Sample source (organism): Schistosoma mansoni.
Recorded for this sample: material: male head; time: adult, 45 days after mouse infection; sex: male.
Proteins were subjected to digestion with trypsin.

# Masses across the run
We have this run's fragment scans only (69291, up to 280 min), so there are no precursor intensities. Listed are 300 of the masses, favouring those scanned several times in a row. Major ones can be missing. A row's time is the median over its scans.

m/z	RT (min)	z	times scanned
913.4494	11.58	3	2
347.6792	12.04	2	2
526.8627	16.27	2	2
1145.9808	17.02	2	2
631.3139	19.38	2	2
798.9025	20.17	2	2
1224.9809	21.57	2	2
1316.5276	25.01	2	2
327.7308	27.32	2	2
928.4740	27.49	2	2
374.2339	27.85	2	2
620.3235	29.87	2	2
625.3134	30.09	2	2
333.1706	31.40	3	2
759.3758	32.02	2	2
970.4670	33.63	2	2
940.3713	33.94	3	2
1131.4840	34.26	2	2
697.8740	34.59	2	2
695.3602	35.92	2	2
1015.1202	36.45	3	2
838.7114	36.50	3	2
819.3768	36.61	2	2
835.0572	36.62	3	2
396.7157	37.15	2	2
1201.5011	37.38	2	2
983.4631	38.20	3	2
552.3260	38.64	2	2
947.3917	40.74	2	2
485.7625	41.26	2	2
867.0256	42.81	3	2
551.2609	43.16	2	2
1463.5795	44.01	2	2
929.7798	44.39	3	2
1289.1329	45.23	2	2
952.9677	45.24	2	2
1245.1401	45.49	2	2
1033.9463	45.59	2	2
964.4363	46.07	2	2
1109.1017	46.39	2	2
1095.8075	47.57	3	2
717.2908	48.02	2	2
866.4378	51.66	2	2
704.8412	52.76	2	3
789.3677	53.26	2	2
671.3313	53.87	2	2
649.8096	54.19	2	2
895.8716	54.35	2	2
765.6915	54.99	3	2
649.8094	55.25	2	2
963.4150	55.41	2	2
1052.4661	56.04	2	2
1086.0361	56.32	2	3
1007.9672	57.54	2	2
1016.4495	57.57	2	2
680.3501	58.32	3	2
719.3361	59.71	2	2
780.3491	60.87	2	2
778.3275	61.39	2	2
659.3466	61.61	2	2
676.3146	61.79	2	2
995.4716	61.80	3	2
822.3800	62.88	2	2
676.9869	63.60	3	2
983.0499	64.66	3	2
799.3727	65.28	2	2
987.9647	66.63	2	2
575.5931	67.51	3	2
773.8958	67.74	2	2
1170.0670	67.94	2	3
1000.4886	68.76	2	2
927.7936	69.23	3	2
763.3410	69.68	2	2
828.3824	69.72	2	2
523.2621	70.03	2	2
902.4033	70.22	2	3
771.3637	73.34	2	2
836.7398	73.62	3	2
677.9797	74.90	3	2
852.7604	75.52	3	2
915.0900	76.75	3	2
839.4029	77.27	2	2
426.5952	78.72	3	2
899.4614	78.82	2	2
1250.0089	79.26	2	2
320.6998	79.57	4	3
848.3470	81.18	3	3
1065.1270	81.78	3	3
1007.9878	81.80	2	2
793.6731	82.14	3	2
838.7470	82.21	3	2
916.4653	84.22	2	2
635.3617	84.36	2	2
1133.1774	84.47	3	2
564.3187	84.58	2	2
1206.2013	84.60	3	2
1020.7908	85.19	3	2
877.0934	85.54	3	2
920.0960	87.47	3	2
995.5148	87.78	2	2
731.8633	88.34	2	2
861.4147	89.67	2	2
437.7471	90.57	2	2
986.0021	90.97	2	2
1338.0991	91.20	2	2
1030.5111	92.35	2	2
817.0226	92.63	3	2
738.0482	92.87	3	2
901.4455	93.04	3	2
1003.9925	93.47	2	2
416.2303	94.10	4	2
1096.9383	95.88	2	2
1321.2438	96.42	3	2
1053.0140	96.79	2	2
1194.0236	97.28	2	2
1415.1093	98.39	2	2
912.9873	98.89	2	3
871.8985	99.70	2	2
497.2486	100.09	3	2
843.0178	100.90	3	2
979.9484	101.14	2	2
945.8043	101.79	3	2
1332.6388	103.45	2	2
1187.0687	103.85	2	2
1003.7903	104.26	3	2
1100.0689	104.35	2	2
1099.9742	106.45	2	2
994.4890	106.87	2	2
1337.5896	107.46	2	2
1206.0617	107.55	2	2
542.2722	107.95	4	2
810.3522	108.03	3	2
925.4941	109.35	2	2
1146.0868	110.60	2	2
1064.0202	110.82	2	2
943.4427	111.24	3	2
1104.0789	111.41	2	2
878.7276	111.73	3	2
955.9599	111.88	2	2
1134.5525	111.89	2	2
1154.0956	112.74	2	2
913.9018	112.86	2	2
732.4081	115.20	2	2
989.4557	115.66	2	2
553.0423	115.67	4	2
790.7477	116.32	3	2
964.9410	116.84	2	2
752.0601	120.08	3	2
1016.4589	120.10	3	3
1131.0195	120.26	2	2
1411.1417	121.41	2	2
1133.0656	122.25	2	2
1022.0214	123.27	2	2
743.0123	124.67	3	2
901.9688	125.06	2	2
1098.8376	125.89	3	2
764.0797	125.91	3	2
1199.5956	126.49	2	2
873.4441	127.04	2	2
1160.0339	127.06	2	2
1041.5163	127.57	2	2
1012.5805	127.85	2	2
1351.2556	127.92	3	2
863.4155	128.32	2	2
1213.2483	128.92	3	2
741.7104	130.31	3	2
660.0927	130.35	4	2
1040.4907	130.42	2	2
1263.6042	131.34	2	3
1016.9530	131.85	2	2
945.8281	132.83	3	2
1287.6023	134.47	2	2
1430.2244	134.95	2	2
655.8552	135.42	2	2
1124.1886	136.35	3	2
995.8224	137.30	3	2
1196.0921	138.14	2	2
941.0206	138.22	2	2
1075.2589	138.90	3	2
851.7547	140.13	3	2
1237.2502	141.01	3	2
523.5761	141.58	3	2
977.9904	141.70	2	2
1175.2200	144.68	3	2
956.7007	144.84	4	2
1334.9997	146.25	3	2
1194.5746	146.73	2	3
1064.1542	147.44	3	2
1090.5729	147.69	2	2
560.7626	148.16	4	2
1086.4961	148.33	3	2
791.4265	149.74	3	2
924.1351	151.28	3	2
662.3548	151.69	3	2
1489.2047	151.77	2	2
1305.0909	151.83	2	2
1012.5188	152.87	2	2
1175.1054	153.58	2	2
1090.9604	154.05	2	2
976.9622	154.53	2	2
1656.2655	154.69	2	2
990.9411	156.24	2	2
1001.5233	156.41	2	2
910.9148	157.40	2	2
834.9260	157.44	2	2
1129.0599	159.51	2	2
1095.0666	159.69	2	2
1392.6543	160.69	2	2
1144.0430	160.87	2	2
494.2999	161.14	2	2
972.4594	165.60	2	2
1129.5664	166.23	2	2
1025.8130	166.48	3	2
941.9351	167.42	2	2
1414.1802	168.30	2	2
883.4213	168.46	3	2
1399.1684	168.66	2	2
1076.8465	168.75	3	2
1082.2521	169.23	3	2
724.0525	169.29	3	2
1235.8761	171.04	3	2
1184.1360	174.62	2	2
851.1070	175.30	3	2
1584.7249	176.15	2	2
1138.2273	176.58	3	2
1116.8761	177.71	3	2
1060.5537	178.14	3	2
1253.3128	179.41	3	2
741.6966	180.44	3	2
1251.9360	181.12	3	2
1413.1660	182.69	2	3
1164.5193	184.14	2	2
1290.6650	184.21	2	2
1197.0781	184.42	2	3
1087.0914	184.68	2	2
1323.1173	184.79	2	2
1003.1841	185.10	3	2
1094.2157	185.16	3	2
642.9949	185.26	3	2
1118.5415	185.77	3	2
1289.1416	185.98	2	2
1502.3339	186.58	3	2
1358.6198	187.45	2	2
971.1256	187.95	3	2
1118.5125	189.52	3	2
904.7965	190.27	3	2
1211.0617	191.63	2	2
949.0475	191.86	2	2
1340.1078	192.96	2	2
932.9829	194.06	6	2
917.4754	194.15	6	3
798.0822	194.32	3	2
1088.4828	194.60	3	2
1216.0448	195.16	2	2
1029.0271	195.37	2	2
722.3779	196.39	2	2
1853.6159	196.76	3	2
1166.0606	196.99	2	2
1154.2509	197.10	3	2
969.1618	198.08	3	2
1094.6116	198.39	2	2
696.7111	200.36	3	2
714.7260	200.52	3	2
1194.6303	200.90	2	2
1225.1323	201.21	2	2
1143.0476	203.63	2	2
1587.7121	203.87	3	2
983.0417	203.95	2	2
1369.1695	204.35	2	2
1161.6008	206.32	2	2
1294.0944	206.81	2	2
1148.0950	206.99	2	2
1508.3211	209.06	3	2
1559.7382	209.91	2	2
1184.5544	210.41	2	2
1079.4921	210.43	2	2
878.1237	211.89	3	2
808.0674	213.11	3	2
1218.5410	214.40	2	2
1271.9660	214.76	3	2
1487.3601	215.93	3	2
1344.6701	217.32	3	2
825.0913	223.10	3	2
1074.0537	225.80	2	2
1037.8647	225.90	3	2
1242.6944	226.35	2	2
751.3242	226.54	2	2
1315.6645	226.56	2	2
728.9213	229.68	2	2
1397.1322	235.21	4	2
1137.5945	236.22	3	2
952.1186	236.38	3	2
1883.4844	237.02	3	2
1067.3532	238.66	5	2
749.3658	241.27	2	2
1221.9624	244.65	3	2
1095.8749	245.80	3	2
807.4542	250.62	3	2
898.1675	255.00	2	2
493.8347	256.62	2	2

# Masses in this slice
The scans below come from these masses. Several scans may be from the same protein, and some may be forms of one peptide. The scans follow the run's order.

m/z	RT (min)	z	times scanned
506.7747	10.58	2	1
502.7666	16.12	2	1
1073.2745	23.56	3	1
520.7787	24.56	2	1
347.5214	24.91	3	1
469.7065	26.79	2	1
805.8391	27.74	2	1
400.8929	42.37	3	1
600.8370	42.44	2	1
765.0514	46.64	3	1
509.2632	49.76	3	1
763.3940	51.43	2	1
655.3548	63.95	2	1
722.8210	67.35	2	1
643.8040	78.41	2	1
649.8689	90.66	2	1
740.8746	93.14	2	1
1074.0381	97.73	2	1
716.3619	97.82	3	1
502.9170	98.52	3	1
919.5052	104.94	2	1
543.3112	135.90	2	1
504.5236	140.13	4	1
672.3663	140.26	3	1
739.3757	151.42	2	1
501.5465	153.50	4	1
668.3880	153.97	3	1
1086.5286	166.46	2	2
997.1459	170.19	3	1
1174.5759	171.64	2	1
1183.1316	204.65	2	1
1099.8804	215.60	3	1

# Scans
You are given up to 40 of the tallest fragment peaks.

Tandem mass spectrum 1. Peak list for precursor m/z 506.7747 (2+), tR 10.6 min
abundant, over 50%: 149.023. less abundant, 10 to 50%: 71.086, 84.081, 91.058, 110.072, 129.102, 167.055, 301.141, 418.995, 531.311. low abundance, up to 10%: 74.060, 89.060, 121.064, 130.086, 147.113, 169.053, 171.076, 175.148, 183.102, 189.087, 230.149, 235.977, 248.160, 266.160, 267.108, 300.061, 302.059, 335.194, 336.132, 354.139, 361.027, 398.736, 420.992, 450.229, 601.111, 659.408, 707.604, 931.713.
First choice: SEHKPVSTK
Match probability: 0.99
Annotation:
ion	m/z
immonium T	74.060
immonium K-17	84.081
immonium H	110.072
y_1-18	129.102
y_1-17	130.086
y_1	147.113
a_2	189.087
y_2-18	230.149
y_2	248.160
y_5(2+)	266.160
y_3	335.194
b_3-18	336.132
b_3	354.139
y_7(2+)	398.736
y_5	531.311
y_6	659.408

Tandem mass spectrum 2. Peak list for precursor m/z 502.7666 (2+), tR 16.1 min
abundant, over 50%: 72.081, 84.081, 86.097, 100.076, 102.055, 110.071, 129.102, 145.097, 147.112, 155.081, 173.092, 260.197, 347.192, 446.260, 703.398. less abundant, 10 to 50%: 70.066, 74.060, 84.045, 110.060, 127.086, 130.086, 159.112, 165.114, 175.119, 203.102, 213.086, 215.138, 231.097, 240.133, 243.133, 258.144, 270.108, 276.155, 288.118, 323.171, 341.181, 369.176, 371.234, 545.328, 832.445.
First choice: ATEGTVVAEK
Match probability: 0.99
Annotation:
ion	m/z
immonium V	72.081
immonium T	74.060
immonium E-18	84.045
immonium K-17	84.081
immonium E	102.055
y_1-18	129.102
y_1-17	130.086
a_2	145.097
y_1	147.112
b_2-18	155.081
b_2	173.092
TE-28 internal	203.102
TE-18 internal	213.086
TE internal	231.097
y_2-18	258.144
TEG-18 internal	270.108
y_2	276.155
TEG internal	288.118
y_3	347.192
y_4	446.260
y_5	545.328
y_7	703.398
y_8	832.445

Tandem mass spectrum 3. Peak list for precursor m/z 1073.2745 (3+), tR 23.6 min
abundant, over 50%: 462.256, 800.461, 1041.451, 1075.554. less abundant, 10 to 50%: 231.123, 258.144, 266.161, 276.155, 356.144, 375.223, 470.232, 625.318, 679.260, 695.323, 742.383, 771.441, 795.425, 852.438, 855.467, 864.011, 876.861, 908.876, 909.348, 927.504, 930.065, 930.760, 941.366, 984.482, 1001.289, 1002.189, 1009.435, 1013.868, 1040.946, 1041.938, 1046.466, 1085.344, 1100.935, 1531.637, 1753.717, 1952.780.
First choice: no reliable match

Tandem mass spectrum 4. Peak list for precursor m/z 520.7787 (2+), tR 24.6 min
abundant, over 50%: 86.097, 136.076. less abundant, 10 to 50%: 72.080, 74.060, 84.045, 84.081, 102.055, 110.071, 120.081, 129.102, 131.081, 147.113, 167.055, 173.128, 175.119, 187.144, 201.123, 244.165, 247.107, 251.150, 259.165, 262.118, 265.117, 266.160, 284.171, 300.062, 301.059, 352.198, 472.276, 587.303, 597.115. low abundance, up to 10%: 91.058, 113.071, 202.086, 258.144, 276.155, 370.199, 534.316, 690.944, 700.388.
First choice: EYTIHLHK
Match probability: 0.90
Annotation:
ion	m/z
immonium T	74.060
immonium E-18	84.045
immonium K-17	84.081
immonium L/I	86.097
a_1	102.055
immonium H	110.071
y_1-18	129.102
immonium Y	136.076
y_1	147.113
a_2	265.117
y_2-18	266.160
y_2	284.171
TIH internal	352.198
b_6-18(2+)	370.199
y_4	534.316

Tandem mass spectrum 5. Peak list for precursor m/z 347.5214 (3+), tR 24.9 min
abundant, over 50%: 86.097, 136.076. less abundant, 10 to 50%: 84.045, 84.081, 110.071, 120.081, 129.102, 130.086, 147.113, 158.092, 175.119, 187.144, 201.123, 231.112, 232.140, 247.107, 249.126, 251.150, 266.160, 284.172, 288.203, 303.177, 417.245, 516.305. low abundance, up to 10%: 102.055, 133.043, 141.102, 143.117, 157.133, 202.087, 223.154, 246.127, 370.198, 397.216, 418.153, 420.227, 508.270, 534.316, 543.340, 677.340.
The same neutral mass as scan 4, in a different charge state and at about the same time. The peaks in common include scan 4's y_1, y_2 and y_4.
First choice: EYTIHLHK
Match probability: 0.90
Annotation:
ion	m/z
immonium E-18	84.045
immonium K-17	84.081
immonium L/I	86.097
a_1	102.055
immonium H	110.071
y_1-18	129.102
y_1-17	130.086
immonium Y	136.076
y_1	147.113
y_2-18	266.160
y_2	284.172
b_6-18(2+)	370.198
y_4-18	516.305
y_4	534.316

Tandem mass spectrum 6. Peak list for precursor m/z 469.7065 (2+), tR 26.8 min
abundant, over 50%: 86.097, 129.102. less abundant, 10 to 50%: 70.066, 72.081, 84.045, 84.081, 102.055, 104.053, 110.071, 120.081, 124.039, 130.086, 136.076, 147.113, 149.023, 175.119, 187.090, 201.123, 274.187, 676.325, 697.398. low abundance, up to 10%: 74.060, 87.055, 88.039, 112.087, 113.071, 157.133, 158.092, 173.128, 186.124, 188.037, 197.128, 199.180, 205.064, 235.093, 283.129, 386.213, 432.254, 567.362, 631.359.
First choice: MMGTEDVR
Match probability: 0.90
Annotation:
ion	m/z
immonium V	72.081
immonium T	74.060
immonium E-18	84.045
immonium D	88.039
immonium E	102.055
immonium M	104.053
immonium R-17	112.087
y_1-17	158.092
y_1	175.119
a_2	235.093
y_2	274.187
y_6	676.325

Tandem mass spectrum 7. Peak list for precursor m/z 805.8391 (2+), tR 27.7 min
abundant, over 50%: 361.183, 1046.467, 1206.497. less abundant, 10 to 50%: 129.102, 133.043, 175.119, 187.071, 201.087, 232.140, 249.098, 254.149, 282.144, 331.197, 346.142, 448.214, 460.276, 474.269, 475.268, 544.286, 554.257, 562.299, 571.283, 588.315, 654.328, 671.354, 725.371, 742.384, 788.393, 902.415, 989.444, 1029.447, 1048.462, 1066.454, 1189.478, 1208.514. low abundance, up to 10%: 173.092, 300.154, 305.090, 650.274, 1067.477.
First choice: AEESQSDTLSDASDR
Match probability: 0.90
Annotation:
ion	m/z
a_2	173.092
y_1	175.119
b_2	201.087
y_4	448.214
y_6	650.274
y_10	1066.454

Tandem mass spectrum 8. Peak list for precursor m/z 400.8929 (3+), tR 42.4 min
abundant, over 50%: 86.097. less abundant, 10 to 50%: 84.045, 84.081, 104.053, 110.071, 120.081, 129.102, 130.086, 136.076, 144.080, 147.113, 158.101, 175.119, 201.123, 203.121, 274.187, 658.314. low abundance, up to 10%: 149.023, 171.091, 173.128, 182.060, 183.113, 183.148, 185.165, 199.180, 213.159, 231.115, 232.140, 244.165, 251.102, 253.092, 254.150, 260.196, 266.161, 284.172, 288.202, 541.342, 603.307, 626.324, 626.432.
First choice: VKPEDQMLLK
Match probability: 0.60
Annotation:
ion	m/z
immonium E-18	84.045
immonium K-17	84.081
immonium L/I	86.097
immonium M	104.053
y_1-18	129.102
y_1-17	130.086
y_1	147.113
y_2	260.196

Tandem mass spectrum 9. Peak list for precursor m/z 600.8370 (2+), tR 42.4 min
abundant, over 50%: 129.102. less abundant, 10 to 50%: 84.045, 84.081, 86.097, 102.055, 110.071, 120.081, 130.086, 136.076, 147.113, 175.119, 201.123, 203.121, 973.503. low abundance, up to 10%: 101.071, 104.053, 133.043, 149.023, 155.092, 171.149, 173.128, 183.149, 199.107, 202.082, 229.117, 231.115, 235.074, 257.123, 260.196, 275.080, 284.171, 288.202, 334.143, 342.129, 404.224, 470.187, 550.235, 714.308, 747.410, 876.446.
First choice: VKPEDQMLLK
Match probability: 0.99
Annotation:
ion	m/z
immonium E-18	84.045
immonium K-17	84.081
immonium L/I	86.097
immonium Q	101.071
immonium E	102.055
immonium M	104.053
y_1-18	129.102
y_1-17	130.086
y_1	147.113
y_2	260.196
PED internal	342.129
PEDQ internal	470.187
PEDQML internal	714.308
y_6	747.410
y_7	876.446
y_8	973.503

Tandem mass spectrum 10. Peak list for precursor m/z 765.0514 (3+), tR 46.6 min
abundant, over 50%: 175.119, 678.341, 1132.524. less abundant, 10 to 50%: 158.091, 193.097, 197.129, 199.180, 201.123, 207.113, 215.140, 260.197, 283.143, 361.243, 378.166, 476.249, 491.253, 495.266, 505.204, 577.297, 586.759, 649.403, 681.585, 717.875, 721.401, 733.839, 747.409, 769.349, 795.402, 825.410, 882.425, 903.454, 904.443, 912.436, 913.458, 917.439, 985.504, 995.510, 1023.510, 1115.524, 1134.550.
First choice: LKHEDTNLASSTIIC(cam)NPNHK selected as M+1
Match probability: 0.85
Annotation:
ion	m/z
b_8(2+)	476.249
y_4	495.266
y_6	769.349
y_7	882.425
y_8	995.510

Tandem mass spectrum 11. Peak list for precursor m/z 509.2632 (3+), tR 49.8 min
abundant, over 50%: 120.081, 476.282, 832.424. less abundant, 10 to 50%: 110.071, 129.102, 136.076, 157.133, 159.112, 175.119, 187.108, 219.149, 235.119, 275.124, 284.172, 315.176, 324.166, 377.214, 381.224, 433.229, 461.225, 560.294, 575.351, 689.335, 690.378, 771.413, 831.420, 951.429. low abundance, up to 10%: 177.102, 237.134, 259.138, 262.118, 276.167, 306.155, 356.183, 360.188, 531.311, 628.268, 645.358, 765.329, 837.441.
First choice: SVHHVEFDVVTTR
Match probability: 0.99
Annotation:
ion	m/z
immonium H	110.071
immonium F	120.081
a_2	159.112
y_1	175.119
b_2	187.108
VH internal	237.134
y_2-17	259.138
HH internal	275.124
y_2	276.167
b_3-18	306.155
b_3	324.166
y_3-17	360.188
y_3	377.214
a_4	433.229
b_4	461.225
y_4	476.282
b_5	560.294
y_5	575.351
b_6	689.335
y_6	690.378
y_7	837.441
b_8	951.429

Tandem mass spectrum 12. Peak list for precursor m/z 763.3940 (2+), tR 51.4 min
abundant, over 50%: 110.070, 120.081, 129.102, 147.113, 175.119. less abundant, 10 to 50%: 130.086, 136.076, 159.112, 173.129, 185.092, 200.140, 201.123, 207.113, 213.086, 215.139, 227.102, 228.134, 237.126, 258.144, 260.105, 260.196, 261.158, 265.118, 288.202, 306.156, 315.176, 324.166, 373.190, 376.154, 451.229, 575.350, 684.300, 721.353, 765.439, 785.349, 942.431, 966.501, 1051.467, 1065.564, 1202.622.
The same neutral mass as scan 11, at another charge, but 2 min later. Shared peaks include that scan's b_3, y_1 and y_5.
First choice: SVHHVEFDVVTTR
Match probability: 0.90
Annotation:
ion	m/z
immonium H	110.070
immonium F	120.081
a_2	159.112
y_1	175.119
b_3-18	306.156
b_3	324.166
y_5	575.350
y_8	966.501
y_9	1065.564
y_10	1202.622

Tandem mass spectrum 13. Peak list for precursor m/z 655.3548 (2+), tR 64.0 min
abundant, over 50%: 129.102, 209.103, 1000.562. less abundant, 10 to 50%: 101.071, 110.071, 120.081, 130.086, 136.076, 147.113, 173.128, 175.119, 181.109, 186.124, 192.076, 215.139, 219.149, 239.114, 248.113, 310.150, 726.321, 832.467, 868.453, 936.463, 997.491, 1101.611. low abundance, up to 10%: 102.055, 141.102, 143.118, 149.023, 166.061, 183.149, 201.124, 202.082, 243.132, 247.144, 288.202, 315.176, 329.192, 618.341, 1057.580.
First choice: AHTPATLGLC(cam)LR
Match probability: 0.99
Annotation:
ion	m/z
immonium H	110.071
y_1	175.119
a_2	181.109
b_2	209.103
TL internal	215.139
HT internal	239.114
y_2	288.202
b_3	310.150
y_5	618.341
y_7	832.467
y_9	1000.562
y_10	1101.611

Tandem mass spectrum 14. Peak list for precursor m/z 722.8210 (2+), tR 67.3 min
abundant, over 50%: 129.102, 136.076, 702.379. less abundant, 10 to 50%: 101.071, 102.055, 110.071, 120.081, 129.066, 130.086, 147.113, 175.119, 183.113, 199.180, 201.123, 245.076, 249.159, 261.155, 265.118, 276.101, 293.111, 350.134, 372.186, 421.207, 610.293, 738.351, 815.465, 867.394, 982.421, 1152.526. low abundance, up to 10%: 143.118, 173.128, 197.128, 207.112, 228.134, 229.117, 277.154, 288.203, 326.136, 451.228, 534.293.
First choice: YEGLDEQSFNSR
Match probability: 0.99
Annotation:
ion	m/z
immonium Q	101.071
immonium E	102.055
immonium F	120.081
immonium Y	136.076
y_1	175.119
LD-28 internal	201.123
LD internal	229.117
DE internal	245.076
a_2	265.118
b_2	293.111
b_3	350.134
y_5	610.293
y_6	738.351
y_7	867.394
y_8	982.421
y_10	1152.526

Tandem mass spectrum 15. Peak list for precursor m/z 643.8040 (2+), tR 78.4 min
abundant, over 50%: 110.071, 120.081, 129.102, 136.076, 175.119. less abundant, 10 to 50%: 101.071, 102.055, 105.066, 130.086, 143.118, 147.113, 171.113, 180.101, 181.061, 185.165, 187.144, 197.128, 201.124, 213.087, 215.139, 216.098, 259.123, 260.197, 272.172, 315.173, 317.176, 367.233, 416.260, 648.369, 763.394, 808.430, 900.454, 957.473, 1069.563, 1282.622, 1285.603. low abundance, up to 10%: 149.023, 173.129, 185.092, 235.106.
First choice: FDTDGNYLVSR
Match probability: 0.60
Annotation:
ion	m/z
immonium F	120.081
immonium Y	136.076
y_1	175.119
a_2	235.106
y_7	808.430
Likely co-fragmented peptide: SQLM(ox)SSPDLGHDLSSVSR (3+, m/z 644.64): b_2 216.098, y_6 648.369, y_7 763.394, y_8 900.454, y_9 957.473

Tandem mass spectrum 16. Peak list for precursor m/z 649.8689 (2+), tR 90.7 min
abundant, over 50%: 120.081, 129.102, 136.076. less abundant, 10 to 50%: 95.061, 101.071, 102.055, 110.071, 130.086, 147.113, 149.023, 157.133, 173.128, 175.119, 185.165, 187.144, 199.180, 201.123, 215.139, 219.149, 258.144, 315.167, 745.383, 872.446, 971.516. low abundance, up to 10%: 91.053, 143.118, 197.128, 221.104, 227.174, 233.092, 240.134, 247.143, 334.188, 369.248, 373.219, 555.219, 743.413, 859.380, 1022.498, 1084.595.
First choice: TLLVEEQLPTR
Match probability: 0.99
Annotation:
ion	m/z
immonium Q	101.071
immonium E	102.055
y_1	175.119
a_2	187.144
b_2-18	197.128
b_2	215.139
y_3	373.219
y_7	872.446
y_8	971.516
y_9	1084.595

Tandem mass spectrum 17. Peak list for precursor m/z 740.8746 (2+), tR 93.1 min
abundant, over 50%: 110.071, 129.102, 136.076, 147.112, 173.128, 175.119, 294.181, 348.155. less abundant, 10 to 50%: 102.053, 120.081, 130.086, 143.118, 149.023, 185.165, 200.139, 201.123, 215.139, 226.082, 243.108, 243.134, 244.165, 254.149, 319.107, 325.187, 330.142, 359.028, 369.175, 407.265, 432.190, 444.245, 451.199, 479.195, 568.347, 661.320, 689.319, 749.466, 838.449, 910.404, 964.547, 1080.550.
First choice: ASIENQSC(cam)ALIFK
Match probability: 0.90
Annotation:
ion	m/z
immonium E	102.053
immonium F	120.081
y_1-18	129.102
y_1-17	130.086
y_1	147.112
a_3	244.165
b_3-18	254.149
y_2	294.181
SC(cam)A internal	319.107
NQS internal	330.142
y_3	407.265
SC(cam)AL internal	432.190
y_7	838.449
y_9	1080.550

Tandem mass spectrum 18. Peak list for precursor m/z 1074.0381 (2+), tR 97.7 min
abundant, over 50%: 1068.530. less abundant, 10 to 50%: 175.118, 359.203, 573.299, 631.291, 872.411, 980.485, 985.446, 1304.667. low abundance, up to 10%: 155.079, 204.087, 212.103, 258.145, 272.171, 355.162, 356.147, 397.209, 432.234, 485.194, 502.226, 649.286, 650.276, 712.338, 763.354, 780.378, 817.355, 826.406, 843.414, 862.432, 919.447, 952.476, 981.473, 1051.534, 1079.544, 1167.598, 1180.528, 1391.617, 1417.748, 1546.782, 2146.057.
First choice: STANQVEIHVPVPSDVDSPR
Match probability: 0.99
Annotation:
ion	m/z
y_1	175.118
y_2	272.171
y_3	359.203
b_5-17	485.194
b_5	502.226
y_5	573.299
b_8	843.414
y_8	872.411
b_9	980.485
y_10	1068.530
b_10	1079.544
y_11	1167.598
y_12	1304.667
y_13	1417.748
y_14	1546.782

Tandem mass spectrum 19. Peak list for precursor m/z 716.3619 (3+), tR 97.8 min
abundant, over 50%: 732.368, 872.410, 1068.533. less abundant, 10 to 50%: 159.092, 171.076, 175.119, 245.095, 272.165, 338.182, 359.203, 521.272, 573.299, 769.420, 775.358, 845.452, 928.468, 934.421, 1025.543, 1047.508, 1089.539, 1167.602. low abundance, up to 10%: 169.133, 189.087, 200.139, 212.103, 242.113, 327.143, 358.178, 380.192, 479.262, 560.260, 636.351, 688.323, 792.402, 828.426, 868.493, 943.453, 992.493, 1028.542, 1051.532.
The same neutral mass as scan 18, in a different charge state and at about the same time. The peaks in common include that scan's y_1, y_3, y_5, y_8, y_10 and y_11.
First choice: STANQVEIHVPVPSDVDSPR
Match probability: 0.90
Annotation:
ion	m/z
b_2-18	171.076
y_1	175.119
b_2	189.087
b_3-18	242.113
y_3	359.203
EIH internal	380.192
VEIH internal	479.262
y_5	573.299
y_6	688.323
y_7	775.358
b_16-18(2+)	828.426
y_8	872.410
y_10	1068.533
y_11	1167.602

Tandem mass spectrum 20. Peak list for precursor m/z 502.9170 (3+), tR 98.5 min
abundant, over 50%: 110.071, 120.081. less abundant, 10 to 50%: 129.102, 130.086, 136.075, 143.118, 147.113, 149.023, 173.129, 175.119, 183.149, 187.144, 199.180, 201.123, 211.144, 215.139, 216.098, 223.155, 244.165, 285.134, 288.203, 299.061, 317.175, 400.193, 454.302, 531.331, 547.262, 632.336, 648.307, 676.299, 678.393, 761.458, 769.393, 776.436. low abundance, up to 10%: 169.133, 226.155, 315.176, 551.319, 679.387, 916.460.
First choice: FDLSQFHESQLR
Match probability: 0.90
Annotation:
ion	m/z
immonium H	110.071
immonium F	120.081
y_1	175.119
y_2	288.203
y_5	632.336
y_6	769.393
y_7	916.460

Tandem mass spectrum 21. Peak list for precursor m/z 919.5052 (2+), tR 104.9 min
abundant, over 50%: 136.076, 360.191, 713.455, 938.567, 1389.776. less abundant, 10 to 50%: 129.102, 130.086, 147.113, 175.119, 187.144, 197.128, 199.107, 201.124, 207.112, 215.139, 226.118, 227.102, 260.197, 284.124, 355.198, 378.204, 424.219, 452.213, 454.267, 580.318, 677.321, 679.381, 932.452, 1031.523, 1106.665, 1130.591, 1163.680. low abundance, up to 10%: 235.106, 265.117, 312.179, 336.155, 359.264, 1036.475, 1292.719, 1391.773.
First choice: LTYAPEGPAPQPSAVVLK
Match probability: 0.99
Annotation:
ion	m/z
y_1-18	129.102
y_1-17	130.086
immonium Y	136.076
y_1	147.113
a_2	187.144
b_2-18	197.128
PE-28 internal	199.107
YA-28 internal	207.112
b_2	215.139
PQ internal	226.118
PE internal	227.102
YA internal	235.106
y_2	260.197
TY internal	265.117
PEG internal	284.124
TYA internal	336.155
PSAV internal	355.198
y_3	359.264
b_3-18	360.191
b_3	378.204
PEGPA internal	452.213
PSAVV internal	454.267
y_7	713.455
y_9	938.567
y_11	1106.665
y_12	1163.680
y_13	1292.719
y_14	1389.776

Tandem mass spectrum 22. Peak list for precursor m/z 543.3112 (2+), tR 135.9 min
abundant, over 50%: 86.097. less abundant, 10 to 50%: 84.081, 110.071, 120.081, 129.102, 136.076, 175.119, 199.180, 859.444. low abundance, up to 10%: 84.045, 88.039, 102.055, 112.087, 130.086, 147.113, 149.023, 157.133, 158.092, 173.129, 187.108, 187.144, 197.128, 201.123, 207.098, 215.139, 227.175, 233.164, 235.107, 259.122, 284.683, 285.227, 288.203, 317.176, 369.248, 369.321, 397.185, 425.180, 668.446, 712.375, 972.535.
First choice: IIFGGYFIR
Match probability: 0.99
Annotation:
ion	m/z
immonium L/I	86.097
immonium R-17	112.087
immonium F	120.081
immonium Y	136.076
y_1-17	158.092
y_1	175.119
a_2	199.180
b_2	227.175
y_2	288.203
FGGY internal	425.180
y_6	712.375
y_7	859.444
y_8	972.535

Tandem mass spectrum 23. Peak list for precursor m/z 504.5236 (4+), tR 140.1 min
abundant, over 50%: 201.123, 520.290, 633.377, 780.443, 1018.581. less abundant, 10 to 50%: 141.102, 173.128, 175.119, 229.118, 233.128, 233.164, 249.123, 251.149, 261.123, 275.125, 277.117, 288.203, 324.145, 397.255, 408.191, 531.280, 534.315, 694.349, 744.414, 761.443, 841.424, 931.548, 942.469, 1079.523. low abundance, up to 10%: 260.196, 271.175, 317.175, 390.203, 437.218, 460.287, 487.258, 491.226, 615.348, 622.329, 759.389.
First choice: FEIPYFTVSGLQVHHLK
Match probability: 0.99
Annotation:
ion	m/z
a_2	249.123
y_2	260.196
b_2	277.117
b_3	390.203
y_3	397.255
PYF internal	408.191
b_4	487.258
y_4	534.315
y_5	633.377
y_6-17	744.414
y_6	761.443
y_8	931.548
y_9	1018.581

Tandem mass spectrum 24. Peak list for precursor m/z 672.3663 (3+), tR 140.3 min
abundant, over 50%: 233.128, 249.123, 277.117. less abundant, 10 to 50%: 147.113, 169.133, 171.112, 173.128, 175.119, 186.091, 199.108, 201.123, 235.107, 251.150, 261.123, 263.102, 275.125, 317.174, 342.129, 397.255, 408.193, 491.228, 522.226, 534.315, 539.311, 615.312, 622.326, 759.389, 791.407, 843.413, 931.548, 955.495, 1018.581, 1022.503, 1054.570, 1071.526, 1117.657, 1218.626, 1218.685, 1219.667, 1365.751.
Same neutral mass as scan 23, at another charge and at about the same time. Shared peaks include that scan's b_2, y_3, y_4, y_8 and y_9.
First choice: FEIPYFTVSGLQVHHLK
Match probability: 0.99
Annotation:
ion	m/z
y_1	147.113
a_2	249.123
b_2	277.117
y_3	397.255
PYF internal	408.193
y_4	534.315
y_8	931.548
y_9	1018.581
y_10	1117.657
y_11	1218.685
y_12	1365.751

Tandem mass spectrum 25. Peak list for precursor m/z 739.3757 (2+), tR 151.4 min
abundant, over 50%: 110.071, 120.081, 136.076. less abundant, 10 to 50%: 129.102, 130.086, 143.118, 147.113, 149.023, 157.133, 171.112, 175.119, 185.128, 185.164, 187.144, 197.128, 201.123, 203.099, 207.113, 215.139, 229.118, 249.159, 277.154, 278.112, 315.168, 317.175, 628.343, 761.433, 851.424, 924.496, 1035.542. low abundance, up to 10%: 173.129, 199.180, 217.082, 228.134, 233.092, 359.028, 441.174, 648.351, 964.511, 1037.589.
First choice: YNYLYLVC(cam)LTR
Match probability: 0.99
Annotation:
ion	m/z
immonium Y	136.076
y_1	175.119
b_2	278.112
b_3	441.174
y_5	648.351
y_6	761.433
y_7	924.496
y_8	1037.589

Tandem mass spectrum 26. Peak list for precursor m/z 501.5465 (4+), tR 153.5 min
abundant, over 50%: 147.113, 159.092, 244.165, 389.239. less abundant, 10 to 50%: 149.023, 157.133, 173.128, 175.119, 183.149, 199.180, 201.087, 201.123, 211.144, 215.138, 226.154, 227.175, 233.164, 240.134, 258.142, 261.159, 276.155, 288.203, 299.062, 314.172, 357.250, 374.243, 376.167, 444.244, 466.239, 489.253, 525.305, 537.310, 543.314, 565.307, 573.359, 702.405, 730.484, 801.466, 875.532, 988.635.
First choice: LNTHVKPLIWVEAIIEK
Match probability: 0.99
Annotation:
ion	m/z
y_1	147.113
immonium W	159.092
y_2-18	258.142
y_2	276.155
EAI internal	314.172
y_3	389.239
b_4	466.239
a_5	537.310
b_5	565.307
y_5	573.359
y_6	702.405
y_7	801.466

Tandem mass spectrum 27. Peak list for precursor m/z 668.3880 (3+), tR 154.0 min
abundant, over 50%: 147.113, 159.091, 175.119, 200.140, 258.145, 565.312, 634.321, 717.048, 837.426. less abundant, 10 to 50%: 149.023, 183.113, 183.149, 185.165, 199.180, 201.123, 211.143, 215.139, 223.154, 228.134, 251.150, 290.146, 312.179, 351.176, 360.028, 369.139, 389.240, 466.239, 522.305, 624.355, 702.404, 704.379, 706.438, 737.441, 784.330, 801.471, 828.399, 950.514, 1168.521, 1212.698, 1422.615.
Same neutral mass as scan 26, at another charge and at about the same time. Shared peaks include scan 26's b_4, b_5, y_1, y_3, y_6 and y_7.
First choice: LNTHVKPLIWVEAIIEK
Match probability: 0.90
Annotation:
ion	m/z
y_1	147.113
immonium W	159.091
a_2	200.140
b_2	228.134
y_2-18	258.145
y_3	389.240
b_4	466.239
b_5	565.312
y_6	702.404
y_7	801.471

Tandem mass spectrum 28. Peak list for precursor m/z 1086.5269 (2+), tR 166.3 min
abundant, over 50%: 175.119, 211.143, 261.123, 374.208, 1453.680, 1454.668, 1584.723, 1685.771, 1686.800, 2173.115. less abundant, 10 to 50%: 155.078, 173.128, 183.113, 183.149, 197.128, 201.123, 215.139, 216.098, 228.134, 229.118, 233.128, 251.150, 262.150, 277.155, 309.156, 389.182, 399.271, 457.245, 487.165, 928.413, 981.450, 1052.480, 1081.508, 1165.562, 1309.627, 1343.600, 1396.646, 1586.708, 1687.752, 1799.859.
First choice: LPYITMGSGSLAC(cam)MSVLESR
Match probability: 0.99
Annotation:
ion	m/z
SL-28 internal	173.128
y_1	175.119
SL-18 internal	183.113
a_2	183.149
IT-18 internal	197.128
SL internal	201.123
b_2	211.143
IT internal	215.139
PY-28 internal	233.128
PY internal	261.123
y_2	262.150
YI internal	277.155
b_3	374.208
y_8	981.450
y_9	1052.480
y_10	1165.562
y_12	1309.627
y_13	1396.646
y_14	1453.680
y_15	1584.723
y_16	1685.771

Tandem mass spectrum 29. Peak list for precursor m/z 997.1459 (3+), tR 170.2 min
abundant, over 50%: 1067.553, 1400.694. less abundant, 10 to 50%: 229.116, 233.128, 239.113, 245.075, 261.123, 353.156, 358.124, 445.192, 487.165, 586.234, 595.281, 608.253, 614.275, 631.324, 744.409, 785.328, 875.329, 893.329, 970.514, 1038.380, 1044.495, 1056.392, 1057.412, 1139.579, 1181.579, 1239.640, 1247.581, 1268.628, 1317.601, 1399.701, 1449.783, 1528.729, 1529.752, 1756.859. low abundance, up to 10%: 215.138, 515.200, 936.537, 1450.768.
First choice: DPATEKFETLDITPYSNPPELPEVMR
Match probability: 0.90
Annotation:
ion	m/z
y_5	631.324
y_6	744.409
y_8	970.514
y_9	1067.553
b_11	1247.581
y_11	1268.628
y_13	1528.729

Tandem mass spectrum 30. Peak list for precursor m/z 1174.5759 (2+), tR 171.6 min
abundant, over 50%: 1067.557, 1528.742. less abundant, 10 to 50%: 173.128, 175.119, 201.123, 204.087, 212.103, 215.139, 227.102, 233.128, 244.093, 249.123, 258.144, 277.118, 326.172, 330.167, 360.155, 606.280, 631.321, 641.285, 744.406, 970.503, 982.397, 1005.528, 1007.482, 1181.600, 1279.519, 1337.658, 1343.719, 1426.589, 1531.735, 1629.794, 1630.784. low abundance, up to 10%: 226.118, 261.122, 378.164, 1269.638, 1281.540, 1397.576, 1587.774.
Compared with scan 29, this peptide measures about 641.28 Da lighter. Shared peaks include that scan's y_5, y_6, y_8, y_9 and y_13.
First choice: FETLDITPYSNPPELPEVMR
Match probability: 0.99
Annotation:
ion	m/z
y_1	175.119
NP internal	212.103
TL internal	215.139
PE internal	227.102
PY-28 internal	233.128
a_2	249.123
PY internal	261.122
b_2	277.118
PEV internal	326.172
TLD internal	330.167
b_3-18	360.155
b_3	378.164
b_5	606.280
y_5	631.321
y_6	744.406
y_8	970.503
y_9	1067.557
y_10	1181.600
y_13	1528.742
y_14	1629.794
y_14 13C	1630.784

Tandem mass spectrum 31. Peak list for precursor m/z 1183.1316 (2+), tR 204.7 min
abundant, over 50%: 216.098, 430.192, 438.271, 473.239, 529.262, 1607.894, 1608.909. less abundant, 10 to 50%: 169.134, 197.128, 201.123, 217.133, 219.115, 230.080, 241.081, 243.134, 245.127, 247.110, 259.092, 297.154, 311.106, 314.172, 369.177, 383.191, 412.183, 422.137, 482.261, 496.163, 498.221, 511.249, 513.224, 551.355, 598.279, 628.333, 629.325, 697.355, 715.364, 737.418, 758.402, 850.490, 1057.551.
First choice: EEEGSLIPVLQLGEITFTYVK
Match probability: 0.60
Annotation:
ion	m/z
b_2-18	241.081
b_2	259.092
y_6	758.402
y_9	1057.551
y_14	1607.894
y_14 13C	1608.909

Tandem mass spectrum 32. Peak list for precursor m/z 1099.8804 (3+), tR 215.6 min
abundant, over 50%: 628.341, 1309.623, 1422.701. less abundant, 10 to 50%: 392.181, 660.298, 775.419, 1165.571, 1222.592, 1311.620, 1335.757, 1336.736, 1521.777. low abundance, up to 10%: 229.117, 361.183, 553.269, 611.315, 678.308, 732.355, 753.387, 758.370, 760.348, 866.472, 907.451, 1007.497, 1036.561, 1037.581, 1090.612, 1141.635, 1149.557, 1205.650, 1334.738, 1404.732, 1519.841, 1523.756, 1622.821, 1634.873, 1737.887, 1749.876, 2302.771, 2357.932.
First choice: none found

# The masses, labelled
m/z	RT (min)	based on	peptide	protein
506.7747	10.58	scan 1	SEHKPVSTK	Dolichyl-diphosphooligosaccharide--protein glycosyltransferase subunit DAD1 (G4LYA4)
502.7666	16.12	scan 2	ATEGTVVAEK	Proteasome subunit beta (G4VSW3)
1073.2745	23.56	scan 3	no label	-
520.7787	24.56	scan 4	EYTIHLHK	Large ribosomal subunit protein eL31 (G4LWK0)
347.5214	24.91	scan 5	EYTIHLHK	Large ribosomal subunit protein eL31 (G4LWK0)
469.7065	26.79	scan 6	MMGTEDVR	Large ribosomal subunit protein eL31 (G4LWK0)
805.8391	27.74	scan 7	AEESQSDTLSDASDR	4'-phosphopantetheine phosphatase (G4VQ30)
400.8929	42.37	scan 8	VKPEDQMLLK (uncertain)	Putative elongin B (A0A5K4EHA3), if the peptide is right
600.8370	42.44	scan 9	VKPEDQMLLK	Putative elongin B (A0A5K4EHA3)
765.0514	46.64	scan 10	LKHEDTNLASSTIIC(cam)NPNHK selected as M+1	Putative beta-arrestin 1 (A0A3Q0KKD3)
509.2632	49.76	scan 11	SVHHVEFDVVTTR	Proteasome subunit beta (G4VSW3)
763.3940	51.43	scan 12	SVHHVEFDVVTTR	Proteasome subunit beta (G4VSW3)
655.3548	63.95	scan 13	AHTPATLGLC(cam)LR	Putative elongin B (A0A5K4EHA3)
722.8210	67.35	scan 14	YEGLDEQSFNSR	Putative nucleobindin (A0A3Q0KNY1)
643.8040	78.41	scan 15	FDTDGNYLVSR (uncertain)	Putative nucleobindin (A0A3Q0KNY1), if the peptide is right
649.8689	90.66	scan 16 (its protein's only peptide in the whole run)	TLLVEEQLPTR	RAB3GAP2_C domain-containing protein (A0A3Q0KDB9) (rests on one peptide)
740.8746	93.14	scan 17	ASIENQSC(cam)ALIFK	Dolichyl-diphosphooligosaccharide--protein glycosyltransferase subunit DAD1 (G4LYA4)
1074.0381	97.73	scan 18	STANQVEIHVPVPSDVDSPR	Putative clathrin coat assembly protein ap-1 (A0A3Q0KGX2)
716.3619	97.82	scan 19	STANQVEIHVPVPSDVDSPR	Putative clathrin coat assembly protein ap-1 (A0A3Q0KGX2)
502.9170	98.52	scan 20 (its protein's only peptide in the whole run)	FDLSQFHESQLR	Ig-like domain-containing protein (A0A5K4ECL2) (rests on one peptide)
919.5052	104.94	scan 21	LTYAPEGPAPQPSAVVLK	Putative beta-arrestin 1 (A0A3Q0KKD3)
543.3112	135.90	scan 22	IIFGGYFIR	4'-phosphopantetheine phosphatase (G4VQ30)
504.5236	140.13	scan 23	FEIPYFTVSGLQVHHLK	Putative clathrin coat assembly protein ap-1 (A0A3Q0KGX2)
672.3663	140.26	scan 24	FEIPYFTVSGLQVHHLK	Putative clathrin coat assembly protein ap-1 (A0A3Q0KGX2)
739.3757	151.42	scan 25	YNYLYLVC(cam)LTR	Putative clathrin coat assembly protein ap-1 (A0A3Q0KGX2)
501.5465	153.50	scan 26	LNTHVKPLIWVEAIIEK	Putative clathrin coat assembly protein ap-1 (A0A3Q0KGX2)
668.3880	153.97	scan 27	LNTHVKPLIWVEAIIEK	Putative clathrin coat assembly protein ap-1 (A0A3Q0KGX2)
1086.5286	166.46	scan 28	LPYITMGSGSLAC(cam)MSVLESR	Proteasome subunit beta (G4VSW3)
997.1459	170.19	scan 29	DPATEKFETLDITPYSNPPELPEVMR	Putative elongin B (A0A5K4EHA3)
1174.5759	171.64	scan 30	FETLDITPYSNPPELPEVMR	Putative elongin B (A0A5K4EHA3)
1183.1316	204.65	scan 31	EEEGSLIPVLQLGEITFTYVK (uncertain)	Putative clathrin coat assembly protein ap-1 (A0A3Q0KGX2), if the peptide is right
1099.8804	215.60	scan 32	no label	-

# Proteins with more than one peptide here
- Scans 1 and 17: 2 peptides of Dolichyl-diphosphooligosaccharide--protein glycosyltransferase subunit DAD1 (G4LYA4). These scans cover residues 10-31 of its 134 residues.
- Scans 2, 11, 12 and 28: 3 peptides of Proteasome subunit beta (G4VSW3). These scans cover residues 58-67, 160-179 and 253-265 of its 281 residues.
- Scans 4, 5 and 6: 2 peptides of Large ribosomal subunit protein eL31 (G4LWK0). These scans cover residues 20-27 and 52-59 of its 122 residues.
- Scans 7 and 22: 2 peptides of 4'-phosphopantetheine phosphatase (G4VQ30). These scans cover residues 316-324 and 521-535 of its 841 residues.
- Scans 9, 13, 29 and 30: 4 peptides of Putative elongin B (A0A5K4EHA3). These scans cover residues 37-46 and 69-106 of its 125 residues. Scan 8 may belong here too.
- Scans 10 and 21: 2 peptides of Putative beta-arrestin 1 (A0A3Q0KKD3). These scans cover residues 218-235 and 343-362 of its 536 residues.
- Scans 18, 19, 23, 24, 25, 26 and 27: 4 peptides of Putative clathrin coat assembly protein ap-1 (A0A3Q0KGX2). These scans cover residues 62-72, 268-284, 304-323 and 380-396 of its 423 residues. Scan 31 may belong here too.